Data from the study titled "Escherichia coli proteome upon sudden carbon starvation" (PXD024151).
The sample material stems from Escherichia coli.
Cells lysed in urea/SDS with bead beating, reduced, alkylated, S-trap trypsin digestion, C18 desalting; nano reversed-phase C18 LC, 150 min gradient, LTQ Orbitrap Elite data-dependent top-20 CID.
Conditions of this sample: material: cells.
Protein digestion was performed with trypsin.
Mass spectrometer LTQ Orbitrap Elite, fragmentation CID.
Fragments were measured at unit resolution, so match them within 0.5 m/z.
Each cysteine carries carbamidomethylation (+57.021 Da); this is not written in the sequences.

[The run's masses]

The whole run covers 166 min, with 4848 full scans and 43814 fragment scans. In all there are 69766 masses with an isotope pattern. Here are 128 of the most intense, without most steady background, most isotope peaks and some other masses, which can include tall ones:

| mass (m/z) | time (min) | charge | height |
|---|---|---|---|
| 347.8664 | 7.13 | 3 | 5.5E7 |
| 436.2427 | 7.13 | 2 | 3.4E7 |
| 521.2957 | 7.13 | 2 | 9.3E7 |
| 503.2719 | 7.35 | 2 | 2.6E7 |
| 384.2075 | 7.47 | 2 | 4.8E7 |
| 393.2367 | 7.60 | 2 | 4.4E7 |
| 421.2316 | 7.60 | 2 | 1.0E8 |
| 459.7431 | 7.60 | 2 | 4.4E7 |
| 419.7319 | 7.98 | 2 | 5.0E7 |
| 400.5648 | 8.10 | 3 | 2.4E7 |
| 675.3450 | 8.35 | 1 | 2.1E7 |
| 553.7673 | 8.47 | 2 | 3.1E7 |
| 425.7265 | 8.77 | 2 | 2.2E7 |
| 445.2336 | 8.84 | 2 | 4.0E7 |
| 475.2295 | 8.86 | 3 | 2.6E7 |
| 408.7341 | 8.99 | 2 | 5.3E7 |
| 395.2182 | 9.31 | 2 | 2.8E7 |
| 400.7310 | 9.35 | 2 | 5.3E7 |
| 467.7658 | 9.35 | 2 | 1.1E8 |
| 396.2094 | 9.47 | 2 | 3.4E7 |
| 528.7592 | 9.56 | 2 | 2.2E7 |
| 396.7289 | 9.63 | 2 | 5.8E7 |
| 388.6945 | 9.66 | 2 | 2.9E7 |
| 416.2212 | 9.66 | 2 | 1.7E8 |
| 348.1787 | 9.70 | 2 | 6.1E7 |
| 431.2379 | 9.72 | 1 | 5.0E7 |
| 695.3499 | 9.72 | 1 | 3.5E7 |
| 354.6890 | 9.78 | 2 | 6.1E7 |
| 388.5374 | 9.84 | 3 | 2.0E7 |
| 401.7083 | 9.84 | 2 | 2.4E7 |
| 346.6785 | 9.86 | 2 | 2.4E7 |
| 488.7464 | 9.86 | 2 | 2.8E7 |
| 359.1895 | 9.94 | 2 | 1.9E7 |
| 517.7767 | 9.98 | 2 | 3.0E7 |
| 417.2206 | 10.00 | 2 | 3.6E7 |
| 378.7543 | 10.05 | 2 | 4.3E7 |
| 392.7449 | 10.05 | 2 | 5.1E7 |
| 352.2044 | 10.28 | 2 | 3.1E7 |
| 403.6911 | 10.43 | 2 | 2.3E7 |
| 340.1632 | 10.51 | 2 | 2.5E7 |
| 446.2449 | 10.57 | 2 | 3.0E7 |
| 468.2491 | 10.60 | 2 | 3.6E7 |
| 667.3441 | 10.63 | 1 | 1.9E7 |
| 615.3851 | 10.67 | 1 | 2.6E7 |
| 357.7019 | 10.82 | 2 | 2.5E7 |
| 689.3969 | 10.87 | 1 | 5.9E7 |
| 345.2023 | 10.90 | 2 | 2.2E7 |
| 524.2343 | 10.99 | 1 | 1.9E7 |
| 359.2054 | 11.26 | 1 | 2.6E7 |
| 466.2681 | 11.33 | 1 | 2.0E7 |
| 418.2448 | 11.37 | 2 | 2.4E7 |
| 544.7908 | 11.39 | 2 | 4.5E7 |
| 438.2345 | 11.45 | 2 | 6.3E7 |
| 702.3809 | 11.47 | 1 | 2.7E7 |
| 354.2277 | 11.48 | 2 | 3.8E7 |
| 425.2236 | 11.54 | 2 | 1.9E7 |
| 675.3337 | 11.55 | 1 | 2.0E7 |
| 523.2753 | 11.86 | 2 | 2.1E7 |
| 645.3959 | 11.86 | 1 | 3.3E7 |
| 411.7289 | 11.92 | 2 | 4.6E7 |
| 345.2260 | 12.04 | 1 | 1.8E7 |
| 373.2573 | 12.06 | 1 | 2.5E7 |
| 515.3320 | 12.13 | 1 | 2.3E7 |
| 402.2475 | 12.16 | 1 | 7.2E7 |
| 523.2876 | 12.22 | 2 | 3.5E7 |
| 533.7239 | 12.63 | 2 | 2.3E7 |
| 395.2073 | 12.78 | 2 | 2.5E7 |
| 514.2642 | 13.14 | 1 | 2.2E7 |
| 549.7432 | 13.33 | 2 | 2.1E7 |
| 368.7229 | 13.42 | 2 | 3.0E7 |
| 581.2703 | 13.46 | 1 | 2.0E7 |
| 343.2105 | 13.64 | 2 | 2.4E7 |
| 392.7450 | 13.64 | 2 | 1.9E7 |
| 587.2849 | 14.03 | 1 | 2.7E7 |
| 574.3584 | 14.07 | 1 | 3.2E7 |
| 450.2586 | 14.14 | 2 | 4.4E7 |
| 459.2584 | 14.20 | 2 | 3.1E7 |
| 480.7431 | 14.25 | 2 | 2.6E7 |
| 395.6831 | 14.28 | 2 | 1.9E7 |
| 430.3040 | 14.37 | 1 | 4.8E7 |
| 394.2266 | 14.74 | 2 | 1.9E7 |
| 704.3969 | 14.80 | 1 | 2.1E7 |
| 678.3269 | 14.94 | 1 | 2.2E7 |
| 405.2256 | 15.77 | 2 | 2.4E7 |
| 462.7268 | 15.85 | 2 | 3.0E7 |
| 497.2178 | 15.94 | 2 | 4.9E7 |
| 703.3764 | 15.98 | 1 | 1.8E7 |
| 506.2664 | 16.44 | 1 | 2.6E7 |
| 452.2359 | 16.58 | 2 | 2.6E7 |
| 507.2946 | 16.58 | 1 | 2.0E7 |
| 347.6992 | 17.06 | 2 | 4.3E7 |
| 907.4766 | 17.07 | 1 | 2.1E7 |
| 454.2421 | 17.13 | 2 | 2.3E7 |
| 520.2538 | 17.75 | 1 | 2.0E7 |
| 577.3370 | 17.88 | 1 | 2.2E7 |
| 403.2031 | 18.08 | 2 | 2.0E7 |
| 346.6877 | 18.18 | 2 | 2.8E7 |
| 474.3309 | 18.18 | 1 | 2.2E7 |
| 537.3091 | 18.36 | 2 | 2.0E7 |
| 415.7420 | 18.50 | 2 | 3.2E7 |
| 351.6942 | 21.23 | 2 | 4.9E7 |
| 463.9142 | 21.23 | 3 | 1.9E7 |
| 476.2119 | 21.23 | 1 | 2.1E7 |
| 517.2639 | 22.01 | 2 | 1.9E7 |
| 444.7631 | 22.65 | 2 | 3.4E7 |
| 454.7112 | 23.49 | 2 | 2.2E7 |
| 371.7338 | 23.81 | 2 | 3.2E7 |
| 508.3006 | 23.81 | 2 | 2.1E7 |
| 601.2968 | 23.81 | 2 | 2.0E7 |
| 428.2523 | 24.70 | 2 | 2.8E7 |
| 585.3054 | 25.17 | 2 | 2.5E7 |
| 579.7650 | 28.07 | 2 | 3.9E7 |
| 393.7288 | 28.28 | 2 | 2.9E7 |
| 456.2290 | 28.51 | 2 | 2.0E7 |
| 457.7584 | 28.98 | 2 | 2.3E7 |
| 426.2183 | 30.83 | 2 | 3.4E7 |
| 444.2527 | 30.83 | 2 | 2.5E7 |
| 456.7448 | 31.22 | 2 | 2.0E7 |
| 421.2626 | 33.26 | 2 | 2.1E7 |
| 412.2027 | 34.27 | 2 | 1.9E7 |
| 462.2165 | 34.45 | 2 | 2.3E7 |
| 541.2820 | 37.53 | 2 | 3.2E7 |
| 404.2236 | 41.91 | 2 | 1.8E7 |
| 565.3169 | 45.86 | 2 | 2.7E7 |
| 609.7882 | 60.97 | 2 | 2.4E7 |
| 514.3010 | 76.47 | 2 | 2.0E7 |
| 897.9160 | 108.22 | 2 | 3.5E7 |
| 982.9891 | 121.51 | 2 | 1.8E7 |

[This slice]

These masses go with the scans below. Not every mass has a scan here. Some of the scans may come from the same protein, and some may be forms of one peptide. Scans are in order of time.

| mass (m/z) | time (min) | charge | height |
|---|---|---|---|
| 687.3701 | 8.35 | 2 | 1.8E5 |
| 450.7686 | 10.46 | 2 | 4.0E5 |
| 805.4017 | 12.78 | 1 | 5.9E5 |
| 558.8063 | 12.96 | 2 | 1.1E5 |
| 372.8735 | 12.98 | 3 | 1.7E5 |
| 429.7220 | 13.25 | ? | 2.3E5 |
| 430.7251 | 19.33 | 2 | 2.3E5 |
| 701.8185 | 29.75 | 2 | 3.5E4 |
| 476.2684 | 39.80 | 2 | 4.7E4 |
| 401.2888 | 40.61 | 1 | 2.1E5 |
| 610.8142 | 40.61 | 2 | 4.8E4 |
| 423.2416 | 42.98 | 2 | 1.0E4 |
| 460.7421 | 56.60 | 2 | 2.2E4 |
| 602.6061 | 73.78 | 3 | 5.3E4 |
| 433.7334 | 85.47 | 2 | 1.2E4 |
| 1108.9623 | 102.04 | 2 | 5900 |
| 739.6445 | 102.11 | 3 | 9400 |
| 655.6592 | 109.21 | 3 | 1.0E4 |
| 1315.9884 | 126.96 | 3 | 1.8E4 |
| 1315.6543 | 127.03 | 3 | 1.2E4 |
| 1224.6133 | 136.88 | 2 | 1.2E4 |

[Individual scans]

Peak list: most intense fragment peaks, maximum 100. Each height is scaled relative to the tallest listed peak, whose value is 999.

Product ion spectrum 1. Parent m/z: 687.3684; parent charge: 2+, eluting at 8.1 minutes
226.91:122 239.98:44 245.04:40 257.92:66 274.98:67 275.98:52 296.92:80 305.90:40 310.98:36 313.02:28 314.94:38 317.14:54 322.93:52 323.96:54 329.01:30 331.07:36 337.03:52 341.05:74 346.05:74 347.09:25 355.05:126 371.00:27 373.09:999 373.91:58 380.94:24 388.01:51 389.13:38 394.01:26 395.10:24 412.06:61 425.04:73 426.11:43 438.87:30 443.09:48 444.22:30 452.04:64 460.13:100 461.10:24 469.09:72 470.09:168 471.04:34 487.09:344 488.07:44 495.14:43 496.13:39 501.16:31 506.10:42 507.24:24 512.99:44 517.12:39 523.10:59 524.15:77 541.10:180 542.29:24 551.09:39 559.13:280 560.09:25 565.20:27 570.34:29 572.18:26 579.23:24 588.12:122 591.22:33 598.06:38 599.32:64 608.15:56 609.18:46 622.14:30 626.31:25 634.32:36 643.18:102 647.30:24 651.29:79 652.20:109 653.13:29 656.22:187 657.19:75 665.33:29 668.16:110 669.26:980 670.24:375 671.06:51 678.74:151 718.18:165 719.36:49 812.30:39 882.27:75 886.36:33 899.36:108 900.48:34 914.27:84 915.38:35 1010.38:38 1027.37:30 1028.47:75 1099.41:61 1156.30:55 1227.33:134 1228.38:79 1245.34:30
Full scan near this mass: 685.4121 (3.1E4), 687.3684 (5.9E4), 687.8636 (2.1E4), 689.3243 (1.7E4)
Matched peaks:
- y3+ +GAK, 274.98
- y4+ +A, 346.05
- y5+ +N, 460.13
- y6+ +V, 559.13
- y7+ +P, 656.22
- y8+ +R, 812.30
- y9+ +S, 899.36
- y10+ +Q, 1027.37
- y13++ +SST, 652.20
- b7+, 718.18
- b9+ +PV, 914.27
- b10+ +N, 1028.47
- b11+ +A, 1099.41
- b13+ +GA, 1227.33
- y5-NH3+, 443.09
- a9+, 886.36
- y6-H2O+ or b11-H2O++, 541.10
- y13-H2O++ or y13-NH3++, 643.18
- y5+ M+1, 461.10
- y6+ M+1, 560.09
- y7+ M+1, 657.19
- b7+ M+1, 719.36
- y9+ M+1, 900.48
- b9+ M+1, 915.38
- b13+ M+1, 1228.38
Peptide matches:
1) ASSTQSRPVNAGAK (prob. 0.90)

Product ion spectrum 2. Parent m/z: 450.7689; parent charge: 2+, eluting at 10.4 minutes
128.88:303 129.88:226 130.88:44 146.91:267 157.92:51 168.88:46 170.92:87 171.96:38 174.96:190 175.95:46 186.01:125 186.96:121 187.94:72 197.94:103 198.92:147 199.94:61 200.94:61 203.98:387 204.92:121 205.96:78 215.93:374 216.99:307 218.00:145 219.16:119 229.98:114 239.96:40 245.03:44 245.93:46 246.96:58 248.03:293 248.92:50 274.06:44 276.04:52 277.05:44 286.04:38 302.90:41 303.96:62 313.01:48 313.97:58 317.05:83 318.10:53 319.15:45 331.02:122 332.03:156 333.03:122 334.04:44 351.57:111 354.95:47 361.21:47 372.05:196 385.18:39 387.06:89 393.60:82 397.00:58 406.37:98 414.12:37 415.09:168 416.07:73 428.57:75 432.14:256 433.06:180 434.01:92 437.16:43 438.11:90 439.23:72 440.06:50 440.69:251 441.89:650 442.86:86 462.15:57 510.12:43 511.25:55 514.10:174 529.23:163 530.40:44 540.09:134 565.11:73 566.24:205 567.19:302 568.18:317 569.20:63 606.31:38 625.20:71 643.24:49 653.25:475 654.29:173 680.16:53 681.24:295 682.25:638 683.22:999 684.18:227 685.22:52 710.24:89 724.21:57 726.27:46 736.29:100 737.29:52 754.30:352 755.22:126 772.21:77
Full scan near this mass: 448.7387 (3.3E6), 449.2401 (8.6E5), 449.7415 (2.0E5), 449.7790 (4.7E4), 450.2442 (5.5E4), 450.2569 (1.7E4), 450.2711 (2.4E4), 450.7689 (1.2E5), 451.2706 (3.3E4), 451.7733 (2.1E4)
Matched peaks:
- y1+ +K, 146.91
- y2+ +T, 248.03
- y3+ +L, 361.21
- y4+ +A, 432.14
- y5+ +P, 529.23
- y7++ +TR, 393.60
- b2+ +NT, 215.93
- b3+ +R, 372.05
- b5+ +PA, 540.09
- b6+ +L, 653.25
- b7+ +T, 754.30
- y2-H2O+, 229.98
- y4-H2O+, 414.12
- y4-NH3+, 415.09
- y5-H2O+, 511.25
- b2-H2O+, 197.94
- b2-NH3+, 198.92
- b3-NH3+, 354.95
- b7-H2O+, 736.29
- precursor-H2O++, 441.89
- y5+ M+1, 530.40
- b6+ M+1, 654.29
- b7+ M+1, 755.22
Peptide matches:
1) NTRPALTK (prob. 0.99)

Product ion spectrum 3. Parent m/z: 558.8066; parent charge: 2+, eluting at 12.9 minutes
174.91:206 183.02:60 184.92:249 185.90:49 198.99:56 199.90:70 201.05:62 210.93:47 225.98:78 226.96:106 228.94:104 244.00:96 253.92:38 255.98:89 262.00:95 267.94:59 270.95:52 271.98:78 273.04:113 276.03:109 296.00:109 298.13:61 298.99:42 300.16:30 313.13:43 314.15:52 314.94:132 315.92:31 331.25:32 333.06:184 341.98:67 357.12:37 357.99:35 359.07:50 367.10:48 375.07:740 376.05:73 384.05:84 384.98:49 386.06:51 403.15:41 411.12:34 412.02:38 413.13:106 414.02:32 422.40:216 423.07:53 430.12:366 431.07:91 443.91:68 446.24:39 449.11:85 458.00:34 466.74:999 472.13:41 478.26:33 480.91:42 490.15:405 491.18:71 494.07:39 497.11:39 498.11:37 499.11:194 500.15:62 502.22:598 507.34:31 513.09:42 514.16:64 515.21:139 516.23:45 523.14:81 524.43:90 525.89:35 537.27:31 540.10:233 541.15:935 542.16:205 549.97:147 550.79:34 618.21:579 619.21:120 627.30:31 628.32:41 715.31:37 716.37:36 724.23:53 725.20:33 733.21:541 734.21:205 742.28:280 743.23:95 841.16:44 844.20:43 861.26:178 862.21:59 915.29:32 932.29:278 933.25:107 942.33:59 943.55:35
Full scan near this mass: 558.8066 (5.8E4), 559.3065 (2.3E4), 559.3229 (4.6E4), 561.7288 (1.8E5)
Matched peaks:
- y1+ +R, 174.91
- y2+ +T, 276.03
- y3+ +V, 375.07
- y4+ +D, 490.15
- y5+ +K, 618.21
- y6+ +D, 733.21
- y7+ +Q, 861.26
- y8+ +A, 932.29
- y8++, 466.74
- y9++ +A, 502.22
- b2+ +LA, 184.92
- b3+ +A, 255.98
- b4+ +Q, 384.05
- b5+ +D, 499.11
- b6+ +K, 627.30
- b7+ +D, 742.28
- b9+ +VT, 942.33
- y3-H2O+, 357.12
- y4-H2O+, 472.13
- y6-H2O+, 715.31
- y8-NH3+, 915.29
- b7-H2O+, 724.23
- y3+ M+1, 376.05
- y4+ M+1, 491.18
- b5+ M+1, 500.15
- y5+ M+1, 619.21
- y6+ M+1, 734.21
- b7+ M+1, 743.23
- y7+ M+1, 862.21
- y8+ M+1, 933.25
Peptide matches:
1) LAAQDKDVTR (prob. 0.99)

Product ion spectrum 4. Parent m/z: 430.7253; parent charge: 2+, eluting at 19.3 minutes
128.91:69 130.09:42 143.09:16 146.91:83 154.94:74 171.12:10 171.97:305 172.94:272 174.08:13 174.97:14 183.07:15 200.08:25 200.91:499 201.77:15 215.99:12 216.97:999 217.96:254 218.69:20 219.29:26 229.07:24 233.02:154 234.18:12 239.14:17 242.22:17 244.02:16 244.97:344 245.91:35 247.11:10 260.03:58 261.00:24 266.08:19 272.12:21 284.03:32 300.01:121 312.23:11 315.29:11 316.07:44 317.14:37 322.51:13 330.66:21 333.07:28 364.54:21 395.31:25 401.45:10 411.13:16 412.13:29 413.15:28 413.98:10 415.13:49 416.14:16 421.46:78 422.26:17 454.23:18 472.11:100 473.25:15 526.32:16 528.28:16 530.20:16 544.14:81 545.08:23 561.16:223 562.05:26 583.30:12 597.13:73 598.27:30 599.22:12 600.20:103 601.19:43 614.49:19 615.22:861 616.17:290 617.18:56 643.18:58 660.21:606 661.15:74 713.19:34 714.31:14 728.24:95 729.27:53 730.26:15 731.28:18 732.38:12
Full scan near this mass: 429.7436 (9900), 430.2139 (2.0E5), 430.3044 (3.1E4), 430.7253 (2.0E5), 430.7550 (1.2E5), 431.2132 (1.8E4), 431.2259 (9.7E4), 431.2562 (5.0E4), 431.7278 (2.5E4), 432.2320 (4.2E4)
Matched peaks:
- y1+ +K, 146.91
- y3+ +DA, 333.07
- y4++ +V, 216.97
- y5+ +E, 561.16
- y6+ +V, 660.21
- y6++, 330.66
- b2+ +AE, 200.91
- b3+ +V, 300.01
- y1-H2O+, 128.91
- y2-H2O+, 200.08
- y3-NH3+, 316.07
- y4-NH3+, 415.13
- y5-NH3+, 544.14
- y4-NH3+ M+1, 416.14
- y5-NH3+ M+1, 545.08
- y5+ M+1, 562.05
- y6+ M+1, 661.15
Peptide matches:
1) AEVEVDAK (prob. 0.99)

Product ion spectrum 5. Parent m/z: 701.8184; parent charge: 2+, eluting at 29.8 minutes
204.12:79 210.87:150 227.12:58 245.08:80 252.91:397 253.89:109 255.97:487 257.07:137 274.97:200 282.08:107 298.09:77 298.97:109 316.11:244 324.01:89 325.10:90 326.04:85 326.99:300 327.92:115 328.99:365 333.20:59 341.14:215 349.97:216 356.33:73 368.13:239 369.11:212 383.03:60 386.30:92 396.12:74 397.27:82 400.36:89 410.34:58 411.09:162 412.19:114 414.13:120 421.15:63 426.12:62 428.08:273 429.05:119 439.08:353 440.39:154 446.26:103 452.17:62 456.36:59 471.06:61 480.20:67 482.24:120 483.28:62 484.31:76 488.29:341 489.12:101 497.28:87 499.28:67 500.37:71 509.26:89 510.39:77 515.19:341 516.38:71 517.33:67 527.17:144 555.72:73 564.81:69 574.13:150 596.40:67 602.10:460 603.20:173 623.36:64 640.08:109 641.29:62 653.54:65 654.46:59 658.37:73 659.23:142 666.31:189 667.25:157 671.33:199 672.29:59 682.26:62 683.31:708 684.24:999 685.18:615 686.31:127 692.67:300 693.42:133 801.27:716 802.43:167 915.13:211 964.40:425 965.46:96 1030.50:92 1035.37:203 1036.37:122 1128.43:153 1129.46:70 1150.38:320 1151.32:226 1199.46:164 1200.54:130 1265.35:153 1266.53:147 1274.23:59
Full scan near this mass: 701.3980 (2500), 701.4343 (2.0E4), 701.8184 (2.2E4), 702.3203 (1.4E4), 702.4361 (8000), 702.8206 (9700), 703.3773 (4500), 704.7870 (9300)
Matched peaks:
- y2+ +GK, 204.12
- y3+ +A, 274.97
- y5+ +NV, 488.29
- y8+ +TPD, 801.27
- y9+ +Y, 964.40
- y10+ +A, 1035.37
- y11+ +D, 1150.38
- y12+ +D, 1265.35
- b2+ +HD, 252.91
- b3+ +D, 368.13
- b4+ +A, 439.08
- b5+ +Y, 602.10
- b8+ +TPD, 915.13
- b9++ +N, 515.19
- b10+ +V, 1128.43
- b11+ +A, 1199.46
- y5-NH3+, 471.06
- y7-H2O+, 682.26
- b3-H2O+, 349.97
- b4-H2O+, 421.15
- a4+, 411.09
- a5+, 574.13
- precursor-H2O++, 692.67
- y5+ M+1, 489.12
- y8+ M+1, 802.43
- y9+ M+1, 965.46
- y10+ M+1, 1036.37
- b10+ M+1, 1129.46
- y11+ M+1, 1151.32
- b11+ M+1, 1200.54
- y12+ M+1, 1266.53
Peptide matches:
1) HDDAYTPDNVAGK (prob. 0.99)

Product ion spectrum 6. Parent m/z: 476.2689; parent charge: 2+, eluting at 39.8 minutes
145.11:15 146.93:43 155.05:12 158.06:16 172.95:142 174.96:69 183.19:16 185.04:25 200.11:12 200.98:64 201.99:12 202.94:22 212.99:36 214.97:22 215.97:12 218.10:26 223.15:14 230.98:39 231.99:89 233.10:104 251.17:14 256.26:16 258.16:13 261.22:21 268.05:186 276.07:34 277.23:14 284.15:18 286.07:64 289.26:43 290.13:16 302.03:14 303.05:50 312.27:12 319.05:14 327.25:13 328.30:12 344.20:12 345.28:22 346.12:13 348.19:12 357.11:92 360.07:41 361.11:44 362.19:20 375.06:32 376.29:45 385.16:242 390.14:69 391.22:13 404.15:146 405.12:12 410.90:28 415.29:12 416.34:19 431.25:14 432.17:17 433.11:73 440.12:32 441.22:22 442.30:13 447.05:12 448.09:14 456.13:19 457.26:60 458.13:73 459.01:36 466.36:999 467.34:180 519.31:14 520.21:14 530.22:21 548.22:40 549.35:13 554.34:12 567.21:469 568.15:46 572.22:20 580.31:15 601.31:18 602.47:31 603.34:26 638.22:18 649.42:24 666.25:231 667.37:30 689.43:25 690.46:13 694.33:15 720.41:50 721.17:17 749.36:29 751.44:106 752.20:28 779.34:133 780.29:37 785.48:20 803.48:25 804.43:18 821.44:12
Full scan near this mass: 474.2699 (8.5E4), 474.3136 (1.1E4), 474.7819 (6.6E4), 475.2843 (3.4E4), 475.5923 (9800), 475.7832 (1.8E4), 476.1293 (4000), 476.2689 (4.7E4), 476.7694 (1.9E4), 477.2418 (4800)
Matched peaks:
- y1+ +R, 174.96
- y2+ +Q, 303.05
- y3+ +T, 404.15
- y4+ +Y, 567.21
- y5+ +V, 666.25
- y6+ +L, 779.34
- y6++, 390.14
- b2+ +AT, 172.95
- b4+ +LV, 385.16
- b5+ +Y, 548.22
- b3-H2O+, 268.05
- b5-H2O+, 530.22
- a4+, 357.11
- a7+, 749.36
- y3+ M+1, 405.12
- b5+ M+1, 549.35
- y4+ M+1, 568.15
- y5+ M+1, 667.37
- y6+ M+1, 780.29
Peptide matches:
1) ATLVYTQR (prob. 0.99)

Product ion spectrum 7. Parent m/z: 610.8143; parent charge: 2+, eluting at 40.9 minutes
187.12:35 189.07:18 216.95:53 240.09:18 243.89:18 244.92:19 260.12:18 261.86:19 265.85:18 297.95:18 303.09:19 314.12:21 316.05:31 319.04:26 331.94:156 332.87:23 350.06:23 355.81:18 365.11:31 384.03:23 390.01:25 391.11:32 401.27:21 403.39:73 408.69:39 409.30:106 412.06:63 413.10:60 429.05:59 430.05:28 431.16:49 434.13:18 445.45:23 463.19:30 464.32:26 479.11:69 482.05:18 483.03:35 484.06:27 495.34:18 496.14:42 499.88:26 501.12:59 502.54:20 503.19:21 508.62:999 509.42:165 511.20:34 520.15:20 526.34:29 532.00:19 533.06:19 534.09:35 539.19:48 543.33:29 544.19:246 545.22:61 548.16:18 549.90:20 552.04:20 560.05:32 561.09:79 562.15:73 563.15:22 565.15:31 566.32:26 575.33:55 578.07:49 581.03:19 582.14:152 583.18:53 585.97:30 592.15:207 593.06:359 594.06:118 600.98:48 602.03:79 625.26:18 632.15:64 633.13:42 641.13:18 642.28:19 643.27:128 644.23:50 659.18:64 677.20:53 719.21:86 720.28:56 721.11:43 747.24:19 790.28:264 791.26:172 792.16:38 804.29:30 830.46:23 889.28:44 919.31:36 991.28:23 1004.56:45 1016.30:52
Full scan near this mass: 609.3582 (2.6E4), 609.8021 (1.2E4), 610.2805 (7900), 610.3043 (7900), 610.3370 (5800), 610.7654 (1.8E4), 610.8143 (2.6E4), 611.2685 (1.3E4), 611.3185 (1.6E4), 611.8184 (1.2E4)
Matched peaks:
- y3+ +GDK, 319.04
- y5+ +PK, 544.19
- y6+ +V, 643.27
- y7+ +F, 790.28
- y9+ +DV, 1004.56
- b2+ +SE, 216.95
- b3+ +D, 331.94
- b4+ +V, 431.16
- b5+ +F, 578.07
- b6+ +V, 677.20
- b3-H2O+, 314.12
- b5-H2O+, 560.05
- b6-H2O+, 659.18
- y5+ M+1, 545.22
- y6+ M+1, 644.23
- y7+ M+1, 791.26
Peptide matches:
1) SEDVFVPKGDK (prob. 0.99)

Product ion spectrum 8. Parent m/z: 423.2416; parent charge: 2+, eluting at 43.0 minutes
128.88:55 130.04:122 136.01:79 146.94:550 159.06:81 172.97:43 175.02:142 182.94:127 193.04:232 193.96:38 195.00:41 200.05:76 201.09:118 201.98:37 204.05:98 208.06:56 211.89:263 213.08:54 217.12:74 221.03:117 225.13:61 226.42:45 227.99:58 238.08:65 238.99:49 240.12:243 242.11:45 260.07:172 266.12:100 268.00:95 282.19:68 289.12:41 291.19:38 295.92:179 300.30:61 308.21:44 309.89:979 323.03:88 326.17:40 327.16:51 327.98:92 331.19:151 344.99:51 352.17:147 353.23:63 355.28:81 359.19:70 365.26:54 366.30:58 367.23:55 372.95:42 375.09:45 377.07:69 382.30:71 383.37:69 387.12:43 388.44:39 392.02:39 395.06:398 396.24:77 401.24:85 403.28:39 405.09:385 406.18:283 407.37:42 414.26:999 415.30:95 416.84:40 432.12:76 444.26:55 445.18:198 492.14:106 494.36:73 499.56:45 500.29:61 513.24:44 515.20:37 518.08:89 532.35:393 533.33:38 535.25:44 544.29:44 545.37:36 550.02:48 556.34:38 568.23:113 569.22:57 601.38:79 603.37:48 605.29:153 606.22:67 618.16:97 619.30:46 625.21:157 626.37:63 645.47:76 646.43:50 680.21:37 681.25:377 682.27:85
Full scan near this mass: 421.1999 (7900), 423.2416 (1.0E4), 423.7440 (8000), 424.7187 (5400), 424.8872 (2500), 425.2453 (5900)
Matched peaks:
- y1+ +K, 146.94
- y2+ +L, 260.07
- y3+ +A, 331.19
- y4+ +N, 445.18
- y5+ +S, 532.35
- b2+ +EA, 201.09
- b4+ +LS, 401.24
- y1-NH3+, 130.04
- b2-H2O+, 182.94
- b6-H2O+, 568.23
- b7-H2O+, 681.25
- precursor-H2O++, 414.26
- y5+ M+1, 533.33
Peptide matches:
1) EALSNALK (prob. 0.99)

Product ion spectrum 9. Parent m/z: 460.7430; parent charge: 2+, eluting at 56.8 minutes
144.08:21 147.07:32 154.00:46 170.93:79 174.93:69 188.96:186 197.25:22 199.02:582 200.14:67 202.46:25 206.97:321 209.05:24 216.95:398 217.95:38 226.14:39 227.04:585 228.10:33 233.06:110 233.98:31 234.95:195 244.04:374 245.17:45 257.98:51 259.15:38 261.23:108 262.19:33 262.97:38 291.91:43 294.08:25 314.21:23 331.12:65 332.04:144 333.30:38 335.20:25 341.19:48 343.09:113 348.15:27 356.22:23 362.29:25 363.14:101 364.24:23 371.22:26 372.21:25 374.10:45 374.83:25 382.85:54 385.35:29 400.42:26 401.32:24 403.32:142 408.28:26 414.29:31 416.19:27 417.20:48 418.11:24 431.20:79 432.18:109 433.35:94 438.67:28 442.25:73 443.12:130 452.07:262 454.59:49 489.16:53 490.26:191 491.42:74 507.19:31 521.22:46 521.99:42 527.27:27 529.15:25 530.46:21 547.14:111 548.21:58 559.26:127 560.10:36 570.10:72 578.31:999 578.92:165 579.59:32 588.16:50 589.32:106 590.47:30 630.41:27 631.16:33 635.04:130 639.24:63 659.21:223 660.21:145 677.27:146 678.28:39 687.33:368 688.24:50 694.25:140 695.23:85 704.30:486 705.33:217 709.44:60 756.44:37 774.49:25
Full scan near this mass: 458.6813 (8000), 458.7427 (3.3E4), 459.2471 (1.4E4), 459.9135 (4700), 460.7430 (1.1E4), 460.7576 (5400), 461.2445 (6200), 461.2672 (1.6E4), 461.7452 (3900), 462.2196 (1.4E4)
Against scan 7, this peptide measures about 300.14 Da lighter. The peaks in common include scan 7's b2+, b3+, b4+, b5+ and b6+. Moved by the same mass: that scan's y5+ to 244.04 (y2+ here), y6+ to 343.09 (y3+ here), y7+ to 490.26 (y4+ here), y9+ to 704.30 (y6+ here).
Matched peaks:
- y1+ +K, 147.07
- y2+ +P, 244.04
- y3+ +V, 343.09
- y4+ +F, 490.26
- y5+ +V, 589.32
- y6+ +D, 704.30
- b2+ +SE, 216.95
- b3+ +D, 332.04
- b4+ +V, 431.20
- b5+ +F, 578.31
- b6+ +V, 677.27
- y2-NH3+, 227.04
- y6-NH3+, 687.33
- b2-H2O+, 199.02
- b6-H2O+, 659.21
- a2+, 188.96
- y4+ M+1, 491.42
- y5+ M+1, 590.47
- b6+ M+1, 678.28
- y6-NH3+ M+1, 688.24
- y6+ M+1, 705.33
Peptide matches:
1) SEDVFVPK (prob. 0.99)

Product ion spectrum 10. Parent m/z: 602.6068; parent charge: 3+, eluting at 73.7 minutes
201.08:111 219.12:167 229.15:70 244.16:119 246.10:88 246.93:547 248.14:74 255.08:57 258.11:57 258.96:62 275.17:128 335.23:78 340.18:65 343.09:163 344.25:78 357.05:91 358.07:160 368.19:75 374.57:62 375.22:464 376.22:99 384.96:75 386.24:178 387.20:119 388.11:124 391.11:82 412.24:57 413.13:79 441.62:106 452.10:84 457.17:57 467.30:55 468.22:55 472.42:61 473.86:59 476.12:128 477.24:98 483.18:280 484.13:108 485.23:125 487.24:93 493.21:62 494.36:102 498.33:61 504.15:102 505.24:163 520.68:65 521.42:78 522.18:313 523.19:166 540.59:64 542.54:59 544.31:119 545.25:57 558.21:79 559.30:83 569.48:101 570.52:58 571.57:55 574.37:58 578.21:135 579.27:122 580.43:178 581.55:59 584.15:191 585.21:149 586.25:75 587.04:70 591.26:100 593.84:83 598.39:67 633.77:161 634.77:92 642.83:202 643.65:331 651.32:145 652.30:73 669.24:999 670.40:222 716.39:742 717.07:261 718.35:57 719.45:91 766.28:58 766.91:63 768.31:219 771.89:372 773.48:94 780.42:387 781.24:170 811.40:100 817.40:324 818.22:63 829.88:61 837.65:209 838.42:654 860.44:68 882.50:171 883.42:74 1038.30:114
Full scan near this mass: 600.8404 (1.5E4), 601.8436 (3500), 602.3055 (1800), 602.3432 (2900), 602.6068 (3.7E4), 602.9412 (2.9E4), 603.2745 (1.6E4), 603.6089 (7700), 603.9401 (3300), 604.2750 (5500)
Matched peaks:
- y2+ +QK, 275.17
- y3+ +H, 412.24
- y4+ +A, 483.18
- y5+ +D, 598.39
- y6+ +A, 669.24
- y7+ +V, 768.31
- y8+ +N, 882.50
- y8++, 441.62
- y9++ +I, 498.33
- y10++ +C, 578.21
- y11++ +E, 642.83
- y12++ +F, 716.39
- y13++ +Q, 780.42
- y14++ +D, 837.65
- b2+ +MD, 246.93
- b3+ +Q, 375.22
- b4+ +F, 522.18
- b8+, 1038.30
- b13++, 766.28
- y2-NH3+, 258.11
- b3-H2O+, 357.05
- b3-NH3+, 358.07
- b4-H2O+, 504.15
- b9++ or y10-H2O++, 569.48
- b5+ or y6-H2O+, 651.32
- b3+ M+1, 376.22
- y4+ M+1, 484.13
- y6+ M+1, 670.40
- y8+ M+1, 883.42
Peptide matches:
1) MDQFECINVADAHQK (prob. 0.99)

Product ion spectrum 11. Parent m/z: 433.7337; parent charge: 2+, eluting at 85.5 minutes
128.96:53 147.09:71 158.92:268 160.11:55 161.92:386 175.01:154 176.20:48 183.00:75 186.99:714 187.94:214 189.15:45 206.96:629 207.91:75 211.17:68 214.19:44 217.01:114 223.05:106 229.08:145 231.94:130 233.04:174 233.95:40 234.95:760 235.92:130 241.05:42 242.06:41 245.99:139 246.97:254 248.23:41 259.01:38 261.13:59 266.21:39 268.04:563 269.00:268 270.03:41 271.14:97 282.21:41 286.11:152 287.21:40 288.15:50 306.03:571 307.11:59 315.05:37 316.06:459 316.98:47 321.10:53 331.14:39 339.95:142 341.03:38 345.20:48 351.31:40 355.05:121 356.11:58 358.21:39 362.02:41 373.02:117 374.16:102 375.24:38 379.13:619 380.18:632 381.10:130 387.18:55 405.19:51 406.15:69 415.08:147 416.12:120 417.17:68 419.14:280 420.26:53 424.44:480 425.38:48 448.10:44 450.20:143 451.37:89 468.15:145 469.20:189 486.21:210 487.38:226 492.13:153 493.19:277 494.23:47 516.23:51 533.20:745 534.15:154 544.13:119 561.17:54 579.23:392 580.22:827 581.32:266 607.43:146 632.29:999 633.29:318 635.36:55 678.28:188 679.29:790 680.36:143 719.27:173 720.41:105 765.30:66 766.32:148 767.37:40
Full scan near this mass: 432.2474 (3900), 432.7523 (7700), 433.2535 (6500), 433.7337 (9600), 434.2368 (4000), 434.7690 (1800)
Matched peaks:
- y1+ +R, 175.01
- y2+ +M, 306.03
- y3+ +I, 419.14
- y4+ +N, 533.20
- y5+ +V, 632.29
- y6+ +S, 719.27
- b2+ +FS, 234.95
- b4+ +VN, 448.10
- b5+ +I, 561.17
- y2-H2O+, 288.15
- b2-H2O+, 217.01
- b3-H2O+, 316.06
- a2+, 206.96
- precursor-H2O++, 424.44
- y3+ M+1, 420.26
- y4+ M+1, 534.15
- y5+ M+1, 633.29
- y6+ M+1, 720.41
Peptide matches:
1) FSVNIMR (prob. 0.99)

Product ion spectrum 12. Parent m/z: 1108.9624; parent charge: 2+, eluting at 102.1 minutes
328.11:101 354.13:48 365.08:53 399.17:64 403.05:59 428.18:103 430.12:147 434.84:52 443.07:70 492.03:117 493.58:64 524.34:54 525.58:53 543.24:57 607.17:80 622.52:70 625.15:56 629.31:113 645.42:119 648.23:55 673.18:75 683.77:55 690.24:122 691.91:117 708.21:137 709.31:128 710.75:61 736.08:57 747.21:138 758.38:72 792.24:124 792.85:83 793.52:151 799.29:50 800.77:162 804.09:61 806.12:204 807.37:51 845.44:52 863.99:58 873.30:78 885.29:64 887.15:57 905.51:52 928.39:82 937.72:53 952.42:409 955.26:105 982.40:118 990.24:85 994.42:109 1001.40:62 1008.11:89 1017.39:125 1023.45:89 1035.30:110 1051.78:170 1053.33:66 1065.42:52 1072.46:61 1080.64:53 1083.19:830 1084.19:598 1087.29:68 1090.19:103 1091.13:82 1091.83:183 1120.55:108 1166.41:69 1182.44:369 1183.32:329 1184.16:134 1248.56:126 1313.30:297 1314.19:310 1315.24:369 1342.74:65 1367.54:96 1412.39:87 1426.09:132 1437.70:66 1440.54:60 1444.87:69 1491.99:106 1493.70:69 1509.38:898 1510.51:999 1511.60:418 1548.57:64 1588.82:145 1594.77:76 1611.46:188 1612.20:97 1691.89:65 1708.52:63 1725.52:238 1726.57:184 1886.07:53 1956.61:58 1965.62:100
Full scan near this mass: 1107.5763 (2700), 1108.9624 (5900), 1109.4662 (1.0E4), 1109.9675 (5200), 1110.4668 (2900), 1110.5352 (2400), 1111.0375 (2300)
Matched peaks:
- y6+, 629.31
- y7+ +Y, 792.24
- y8+ +C, 952.42
- y9+ +M, 1083.19
- y10+ +V, 1182.44
- y11+ +M, 1313.30
- y12+ +V, 1412.39
- y13+ +P, 1509.38
- y14++ +T, 806.12
- y17++ +DFD, 994.42
- y18++ +N, 1051.78
- b5+, 607.17
- b6+ +T, 708.21
- b9+ +PVM, 1035.30
- y9-H2O+, 1065.42
- b3-NH3+, 328.11
- b6-H2O+, 690.24
- b8-NH3+, 887.15
- b9-H2O+, 1017.39
- b17-H2O+, 1965.62
- b4+ or y5+, 492.03
- y15+ or b14+, 1725.52
- y9+ M+1, 1084.19
- y10+ M+1, 1183.32
- y13+ M+1, 1510.51
Peptide matches:
1) DNDFDTPVMVMCYHGNSSK (prob. 0.99)

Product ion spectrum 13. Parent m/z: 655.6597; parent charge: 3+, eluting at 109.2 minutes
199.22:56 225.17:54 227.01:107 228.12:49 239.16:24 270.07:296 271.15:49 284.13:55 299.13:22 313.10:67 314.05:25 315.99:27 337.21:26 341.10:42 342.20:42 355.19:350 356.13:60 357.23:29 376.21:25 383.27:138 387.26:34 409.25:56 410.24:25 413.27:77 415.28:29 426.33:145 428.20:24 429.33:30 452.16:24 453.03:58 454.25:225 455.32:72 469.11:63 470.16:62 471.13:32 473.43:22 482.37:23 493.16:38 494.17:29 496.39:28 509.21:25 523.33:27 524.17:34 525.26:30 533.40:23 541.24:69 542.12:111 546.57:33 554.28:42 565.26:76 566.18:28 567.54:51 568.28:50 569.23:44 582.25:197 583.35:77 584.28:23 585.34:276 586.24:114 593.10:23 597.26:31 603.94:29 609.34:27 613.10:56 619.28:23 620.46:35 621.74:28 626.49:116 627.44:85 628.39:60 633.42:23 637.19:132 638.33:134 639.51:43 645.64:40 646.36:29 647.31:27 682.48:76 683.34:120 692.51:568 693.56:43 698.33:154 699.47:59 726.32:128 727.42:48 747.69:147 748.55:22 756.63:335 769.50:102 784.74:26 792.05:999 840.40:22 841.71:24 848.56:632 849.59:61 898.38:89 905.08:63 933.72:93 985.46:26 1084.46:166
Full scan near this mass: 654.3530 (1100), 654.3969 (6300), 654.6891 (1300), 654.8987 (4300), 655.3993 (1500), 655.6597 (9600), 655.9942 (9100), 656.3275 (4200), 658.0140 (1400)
Matched peaks:
- y3++ +FMR, 227.01
- y4+ +D, 568.28
- y5+ +D, 683.34
- y7+ +SK, 898.38
- y8+ +S, 985.46
- y11++ +PDW, 692.51
- y12++ +Q, 756.63
- y13++ +A, 792.05
- y14++ +I, 848.56
- y16++ +GI, 933.72
- b3+ +VGI, 270.07
- b4+ +I, 383.27
- b5+ +A, 454.25
- b6+ +Q, 582.25
- a4+, 355.19
- a5+, 426.33
- b5+ M+1, 455.32
- b6+ M+1, 583.35
Peptide matches:
1) VGIIAQPDWSSKDDFMR (prob. 0.99)

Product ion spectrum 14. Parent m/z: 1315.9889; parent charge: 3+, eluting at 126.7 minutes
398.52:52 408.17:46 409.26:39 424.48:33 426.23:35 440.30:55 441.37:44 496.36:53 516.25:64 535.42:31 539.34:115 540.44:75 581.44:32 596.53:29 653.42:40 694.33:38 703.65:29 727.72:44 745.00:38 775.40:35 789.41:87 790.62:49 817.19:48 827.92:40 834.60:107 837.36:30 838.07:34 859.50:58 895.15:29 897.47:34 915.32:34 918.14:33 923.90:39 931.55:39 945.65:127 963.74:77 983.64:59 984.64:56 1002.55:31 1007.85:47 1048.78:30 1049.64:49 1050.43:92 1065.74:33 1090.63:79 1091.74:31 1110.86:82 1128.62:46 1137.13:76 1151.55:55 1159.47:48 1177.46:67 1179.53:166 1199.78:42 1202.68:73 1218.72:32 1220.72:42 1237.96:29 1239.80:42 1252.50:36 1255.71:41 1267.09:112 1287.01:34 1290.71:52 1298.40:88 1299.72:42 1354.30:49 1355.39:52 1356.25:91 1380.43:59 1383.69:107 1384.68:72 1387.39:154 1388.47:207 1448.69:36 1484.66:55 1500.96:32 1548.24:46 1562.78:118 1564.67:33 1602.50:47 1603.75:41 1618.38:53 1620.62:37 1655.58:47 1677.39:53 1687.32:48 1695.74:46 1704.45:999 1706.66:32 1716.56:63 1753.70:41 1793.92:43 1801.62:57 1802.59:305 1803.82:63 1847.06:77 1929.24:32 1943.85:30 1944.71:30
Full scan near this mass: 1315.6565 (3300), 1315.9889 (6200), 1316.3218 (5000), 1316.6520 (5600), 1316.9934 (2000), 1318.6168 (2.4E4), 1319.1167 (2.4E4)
Matched peaks:
- y9+, 1177.46
- y11+ +PI, 1387.39
- y17+, 1943.85
- y32++, 1704.45
- y34++ +PV, 1802.59
- b4+, 440.30
- b5+ +V, 539.34
- b12+, 1179.53
- b19++, 945.65
- y9-H2O+, 1159.47
- y29-H2O+++ or y29-NH3+++, 1050.43
- y17+ M+1, 1944.71
Peptide matches:
1) ITQPVPGSAQSIGSFSN(+0.98)GCIVGADTLPIQSEHYQVMR (prob. 0.40)
2) ITQPVPGSAQSIGSFSNGCIVGADTLPIQSEHYQ(+0.98)VMR (prob. 0.15)
3) ITQPVPGSAQSIGSFSNGCIVGADTLPIQSEHYQVMR isolated at M+1 (prob. 0.05)

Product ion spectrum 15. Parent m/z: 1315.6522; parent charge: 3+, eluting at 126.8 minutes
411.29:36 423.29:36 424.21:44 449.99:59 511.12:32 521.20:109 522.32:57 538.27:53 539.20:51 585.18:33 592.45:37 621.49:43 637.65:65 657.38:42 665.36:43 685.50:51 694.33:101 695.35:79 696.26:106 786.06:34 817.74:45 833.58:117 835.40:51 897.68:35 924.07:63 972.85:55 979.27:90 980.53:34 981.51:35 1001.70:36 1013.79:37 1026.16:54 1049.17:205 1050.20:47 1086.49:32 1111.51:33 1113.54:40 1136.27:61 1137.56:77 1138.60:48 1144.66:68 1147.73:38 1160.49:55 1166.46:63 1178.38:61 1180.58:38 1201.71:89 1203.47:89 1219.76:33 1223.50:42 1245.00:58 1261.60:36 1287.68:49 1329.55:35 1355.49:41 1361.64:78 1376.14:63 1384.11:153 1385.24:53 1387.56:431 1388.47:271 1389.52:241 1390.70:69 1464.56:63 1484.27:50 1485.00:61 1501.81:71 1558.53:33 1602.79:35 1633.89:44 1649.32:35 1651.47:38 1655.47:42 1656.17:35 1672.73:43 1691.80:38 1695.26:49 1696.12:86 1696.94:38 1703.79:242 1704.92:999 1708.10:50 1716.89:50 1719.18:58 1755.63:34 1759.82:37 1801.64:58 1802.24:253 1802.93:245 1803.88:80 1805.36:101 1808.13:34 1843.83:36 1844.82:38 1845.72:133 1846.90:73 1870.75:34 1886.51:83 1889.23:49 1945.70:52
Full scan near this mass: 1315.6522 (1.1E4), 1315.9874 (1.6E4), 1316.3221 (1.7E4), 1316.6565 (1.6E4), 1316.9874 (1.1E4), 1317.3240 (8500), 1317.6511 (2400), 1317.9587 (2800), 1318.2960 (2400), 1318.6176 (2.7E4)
Matched peaks:
- y5+, 696.26
- y8+ +SEH, 1049.17
- y11+ +PIQ, 1387.56
- y11++, 694.33
- y14+ +DTL, 1716.89
- y20++, 1137.56
- y25++, 1384.11
- y32++, 1703.79
- y34++ +PV, 1802.24
- y34+++, 1201.71
- b10+, 979.27
- b5-H2O+, 521.20
- y6+ or b9-H2O+, 833.58
- y8+ M+1, 1050.20
- y11+ M+1, 1388.47
Peptide matches:
1) ITQPVPGSAQSIGSFSNGCIVGADTLPIQSEHYQVMR (prob. 0.90)

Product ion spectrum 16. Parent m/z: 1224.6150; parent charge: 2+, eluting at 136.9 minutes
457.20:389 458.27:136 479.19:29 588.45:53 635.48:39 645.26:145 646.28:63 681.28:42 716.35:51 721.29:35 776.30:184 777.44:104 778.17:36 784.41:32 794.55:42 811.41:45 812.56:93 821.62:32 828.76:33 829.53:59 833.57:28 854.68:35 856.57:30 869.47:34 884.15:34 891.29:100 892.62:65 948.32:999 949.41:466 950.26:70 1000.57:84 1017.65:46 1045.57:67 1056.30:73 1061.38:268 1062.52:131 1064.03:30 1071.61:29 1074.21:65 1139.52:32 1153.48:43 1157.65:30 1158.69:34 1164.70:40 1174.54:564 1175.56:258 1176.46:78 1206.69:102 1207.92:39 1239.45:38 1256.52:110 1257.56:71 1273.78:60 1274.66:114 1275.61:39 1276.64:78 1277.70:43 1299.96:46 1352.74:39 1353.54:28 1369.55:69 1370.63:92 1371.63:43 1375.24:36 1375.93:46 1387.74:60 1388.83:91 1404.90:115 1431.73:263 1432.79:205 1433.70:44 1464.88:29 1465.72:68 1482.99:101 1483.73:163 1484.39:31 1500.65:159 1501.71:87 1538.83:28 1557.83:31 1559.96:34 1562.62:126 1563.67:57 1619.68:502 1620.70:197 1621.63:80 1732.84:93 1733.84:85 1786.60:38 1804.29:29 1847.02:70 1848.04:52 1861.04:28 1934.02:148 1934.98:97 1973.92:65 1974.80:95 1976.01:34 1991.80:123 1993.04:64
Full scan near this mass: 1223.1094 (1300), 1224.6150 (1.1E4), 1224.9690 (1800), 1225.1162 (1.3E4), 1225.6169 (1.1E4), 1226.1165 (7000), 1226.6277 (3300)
Matched peaks:
- y5+, 457.20
- y7+ +GM, 645.26
- y8+ +M, 776.30
- y9+ +D, 891.29
- y10+ +G, 948.32
- y11+ +I, 1061.38
- y12+ +L, 1174.54
- y15+ +GTV, 1431.73
- y16+ +M, 1562.62
- y17+ +G, 1619.68
- y18+ +L, 1732.84
- y20+ +SN, 1934.02
- b7+, 716.35
- b8+ +L, 829.53
- b12+, 1175.56
- b13+ +V, 1274.66
- b14+ +L, 1387.74
- b15+ +I, 1500.65
- b16+ +G, 1557.83
- b20+, 1991.80
- b8-H2O+, 811.41
- b9-NH3+, 869.47
- b10-NH3+, 1000.57
- b14-NH3+, 1370.63
- b15-NH3+, 1483.73
- b20-H2O+, 1973.92
- b20-NH3+, 1974.80
- y13-NH3+ or b13-H2O+, 1256.52
- y5+ M+1, 458.27
- y7+ M+1, 646.28
- y8+ M+1, 777.44
- y10+ M+1, 949.41
- y11+ M+1, 1062.52
- b12+ M+1, 1176.46
- b13+ M+1, 1275.61
- b14-NH3+ M+1, 1371.63
- y15+ M+1, 1432.79
- b15+ M+1, 1501.71
- y16+ M+1, 1563.67
- y17+ M+1, 1620.70
- y18+ M+1, 1733.84
- y20+ M+1, 1934.98
Peptide matches:
1) LSSQVSNLGMGTVLIGDMGMPAGGR (prob. 0.99)

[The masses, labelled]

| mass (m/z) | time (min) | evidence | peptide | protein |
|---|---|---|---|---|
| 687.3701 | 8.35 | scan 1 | ASSTQSRPVNAGAK | ygiQ |
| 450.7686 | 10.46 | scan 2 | NTRPALTK | ygiQ |
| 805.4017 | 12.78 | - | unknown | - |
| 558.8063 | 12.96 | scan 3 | LAAQDKDVTR | mepA |
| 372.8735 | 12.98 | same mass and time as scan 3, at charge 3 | LAAQDKDVTR | mepA |
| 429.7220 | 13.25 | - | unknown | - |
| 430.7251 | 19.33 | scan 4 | AEVEVDAK | gyrA |
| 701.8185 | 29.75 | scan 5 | HDDAYTPDNVAGK | ygiQ |
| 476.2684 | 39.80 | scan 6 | ATLVYTQR | ygiQ |
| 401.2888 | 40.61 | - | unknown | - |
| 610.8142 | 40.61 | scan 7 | SEDVFVPKGDK | ygiQ |
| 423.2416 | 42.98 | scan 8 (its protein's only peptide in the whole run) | EALSNALK | narX (rests on one peptide) |
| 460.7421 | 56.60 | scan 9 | SEDVFVPK | ygiQ |
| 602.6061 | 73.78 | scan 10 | MDQFECINVADAHQK | glpE |
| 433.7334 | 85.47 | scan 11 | FSVNIMR | ygiQ |
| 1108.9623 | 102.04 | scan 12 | DNDFDTPVMVMCYHGNSSK | glpE |
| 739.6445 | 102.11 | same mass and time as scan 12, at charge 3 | DNDFDTPVMVMCYHGNSSK | glpE |
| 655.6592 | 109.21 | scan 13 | VGIIAQPDWSSKDDFMR | ygiQ |
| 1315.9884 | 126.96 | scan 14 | ITQPVPGSAQSIGSFSN(+0.98)GCIVGADTLPIQSEHYQVMR (only a guess) | mepA, if the peptide is right |
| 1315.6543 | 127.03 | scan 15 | ITQPVPGSAQSIGSFSNGCIVGADTLPIQSEHYQVMR | mepA |
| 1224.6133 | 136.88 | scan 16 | LSSQVSNLGMGTVLIGDMGMPAGGR | mepA |

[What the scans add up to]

- Scans 1, 2, 5, 6, 7, 9, 11 and 13: 8 peptides of UPF0313 protein YgiQ (ygiQ, Q8XBS7). These scans cover residues 77-93, 123-135, 140-147, 378-384, 625-635, 693-700 and 717-730 of its 739 residues.
- Scans 3, 15 and 16: 3 peptides of Penicillin-insensitive murein endopeptidase (mepA, Q8XCQ5). These scans cover residues 26-62, 81-105 and 166-175 of its 274 residues. Scan 14 may belong here too.
- Scans 10 and 12: 2 peptides of Thiosulfate sulfurtransferase GlpE (glpE, P0A6V5). These scans cover residues 1-15 and 54-72 of its 108 residues.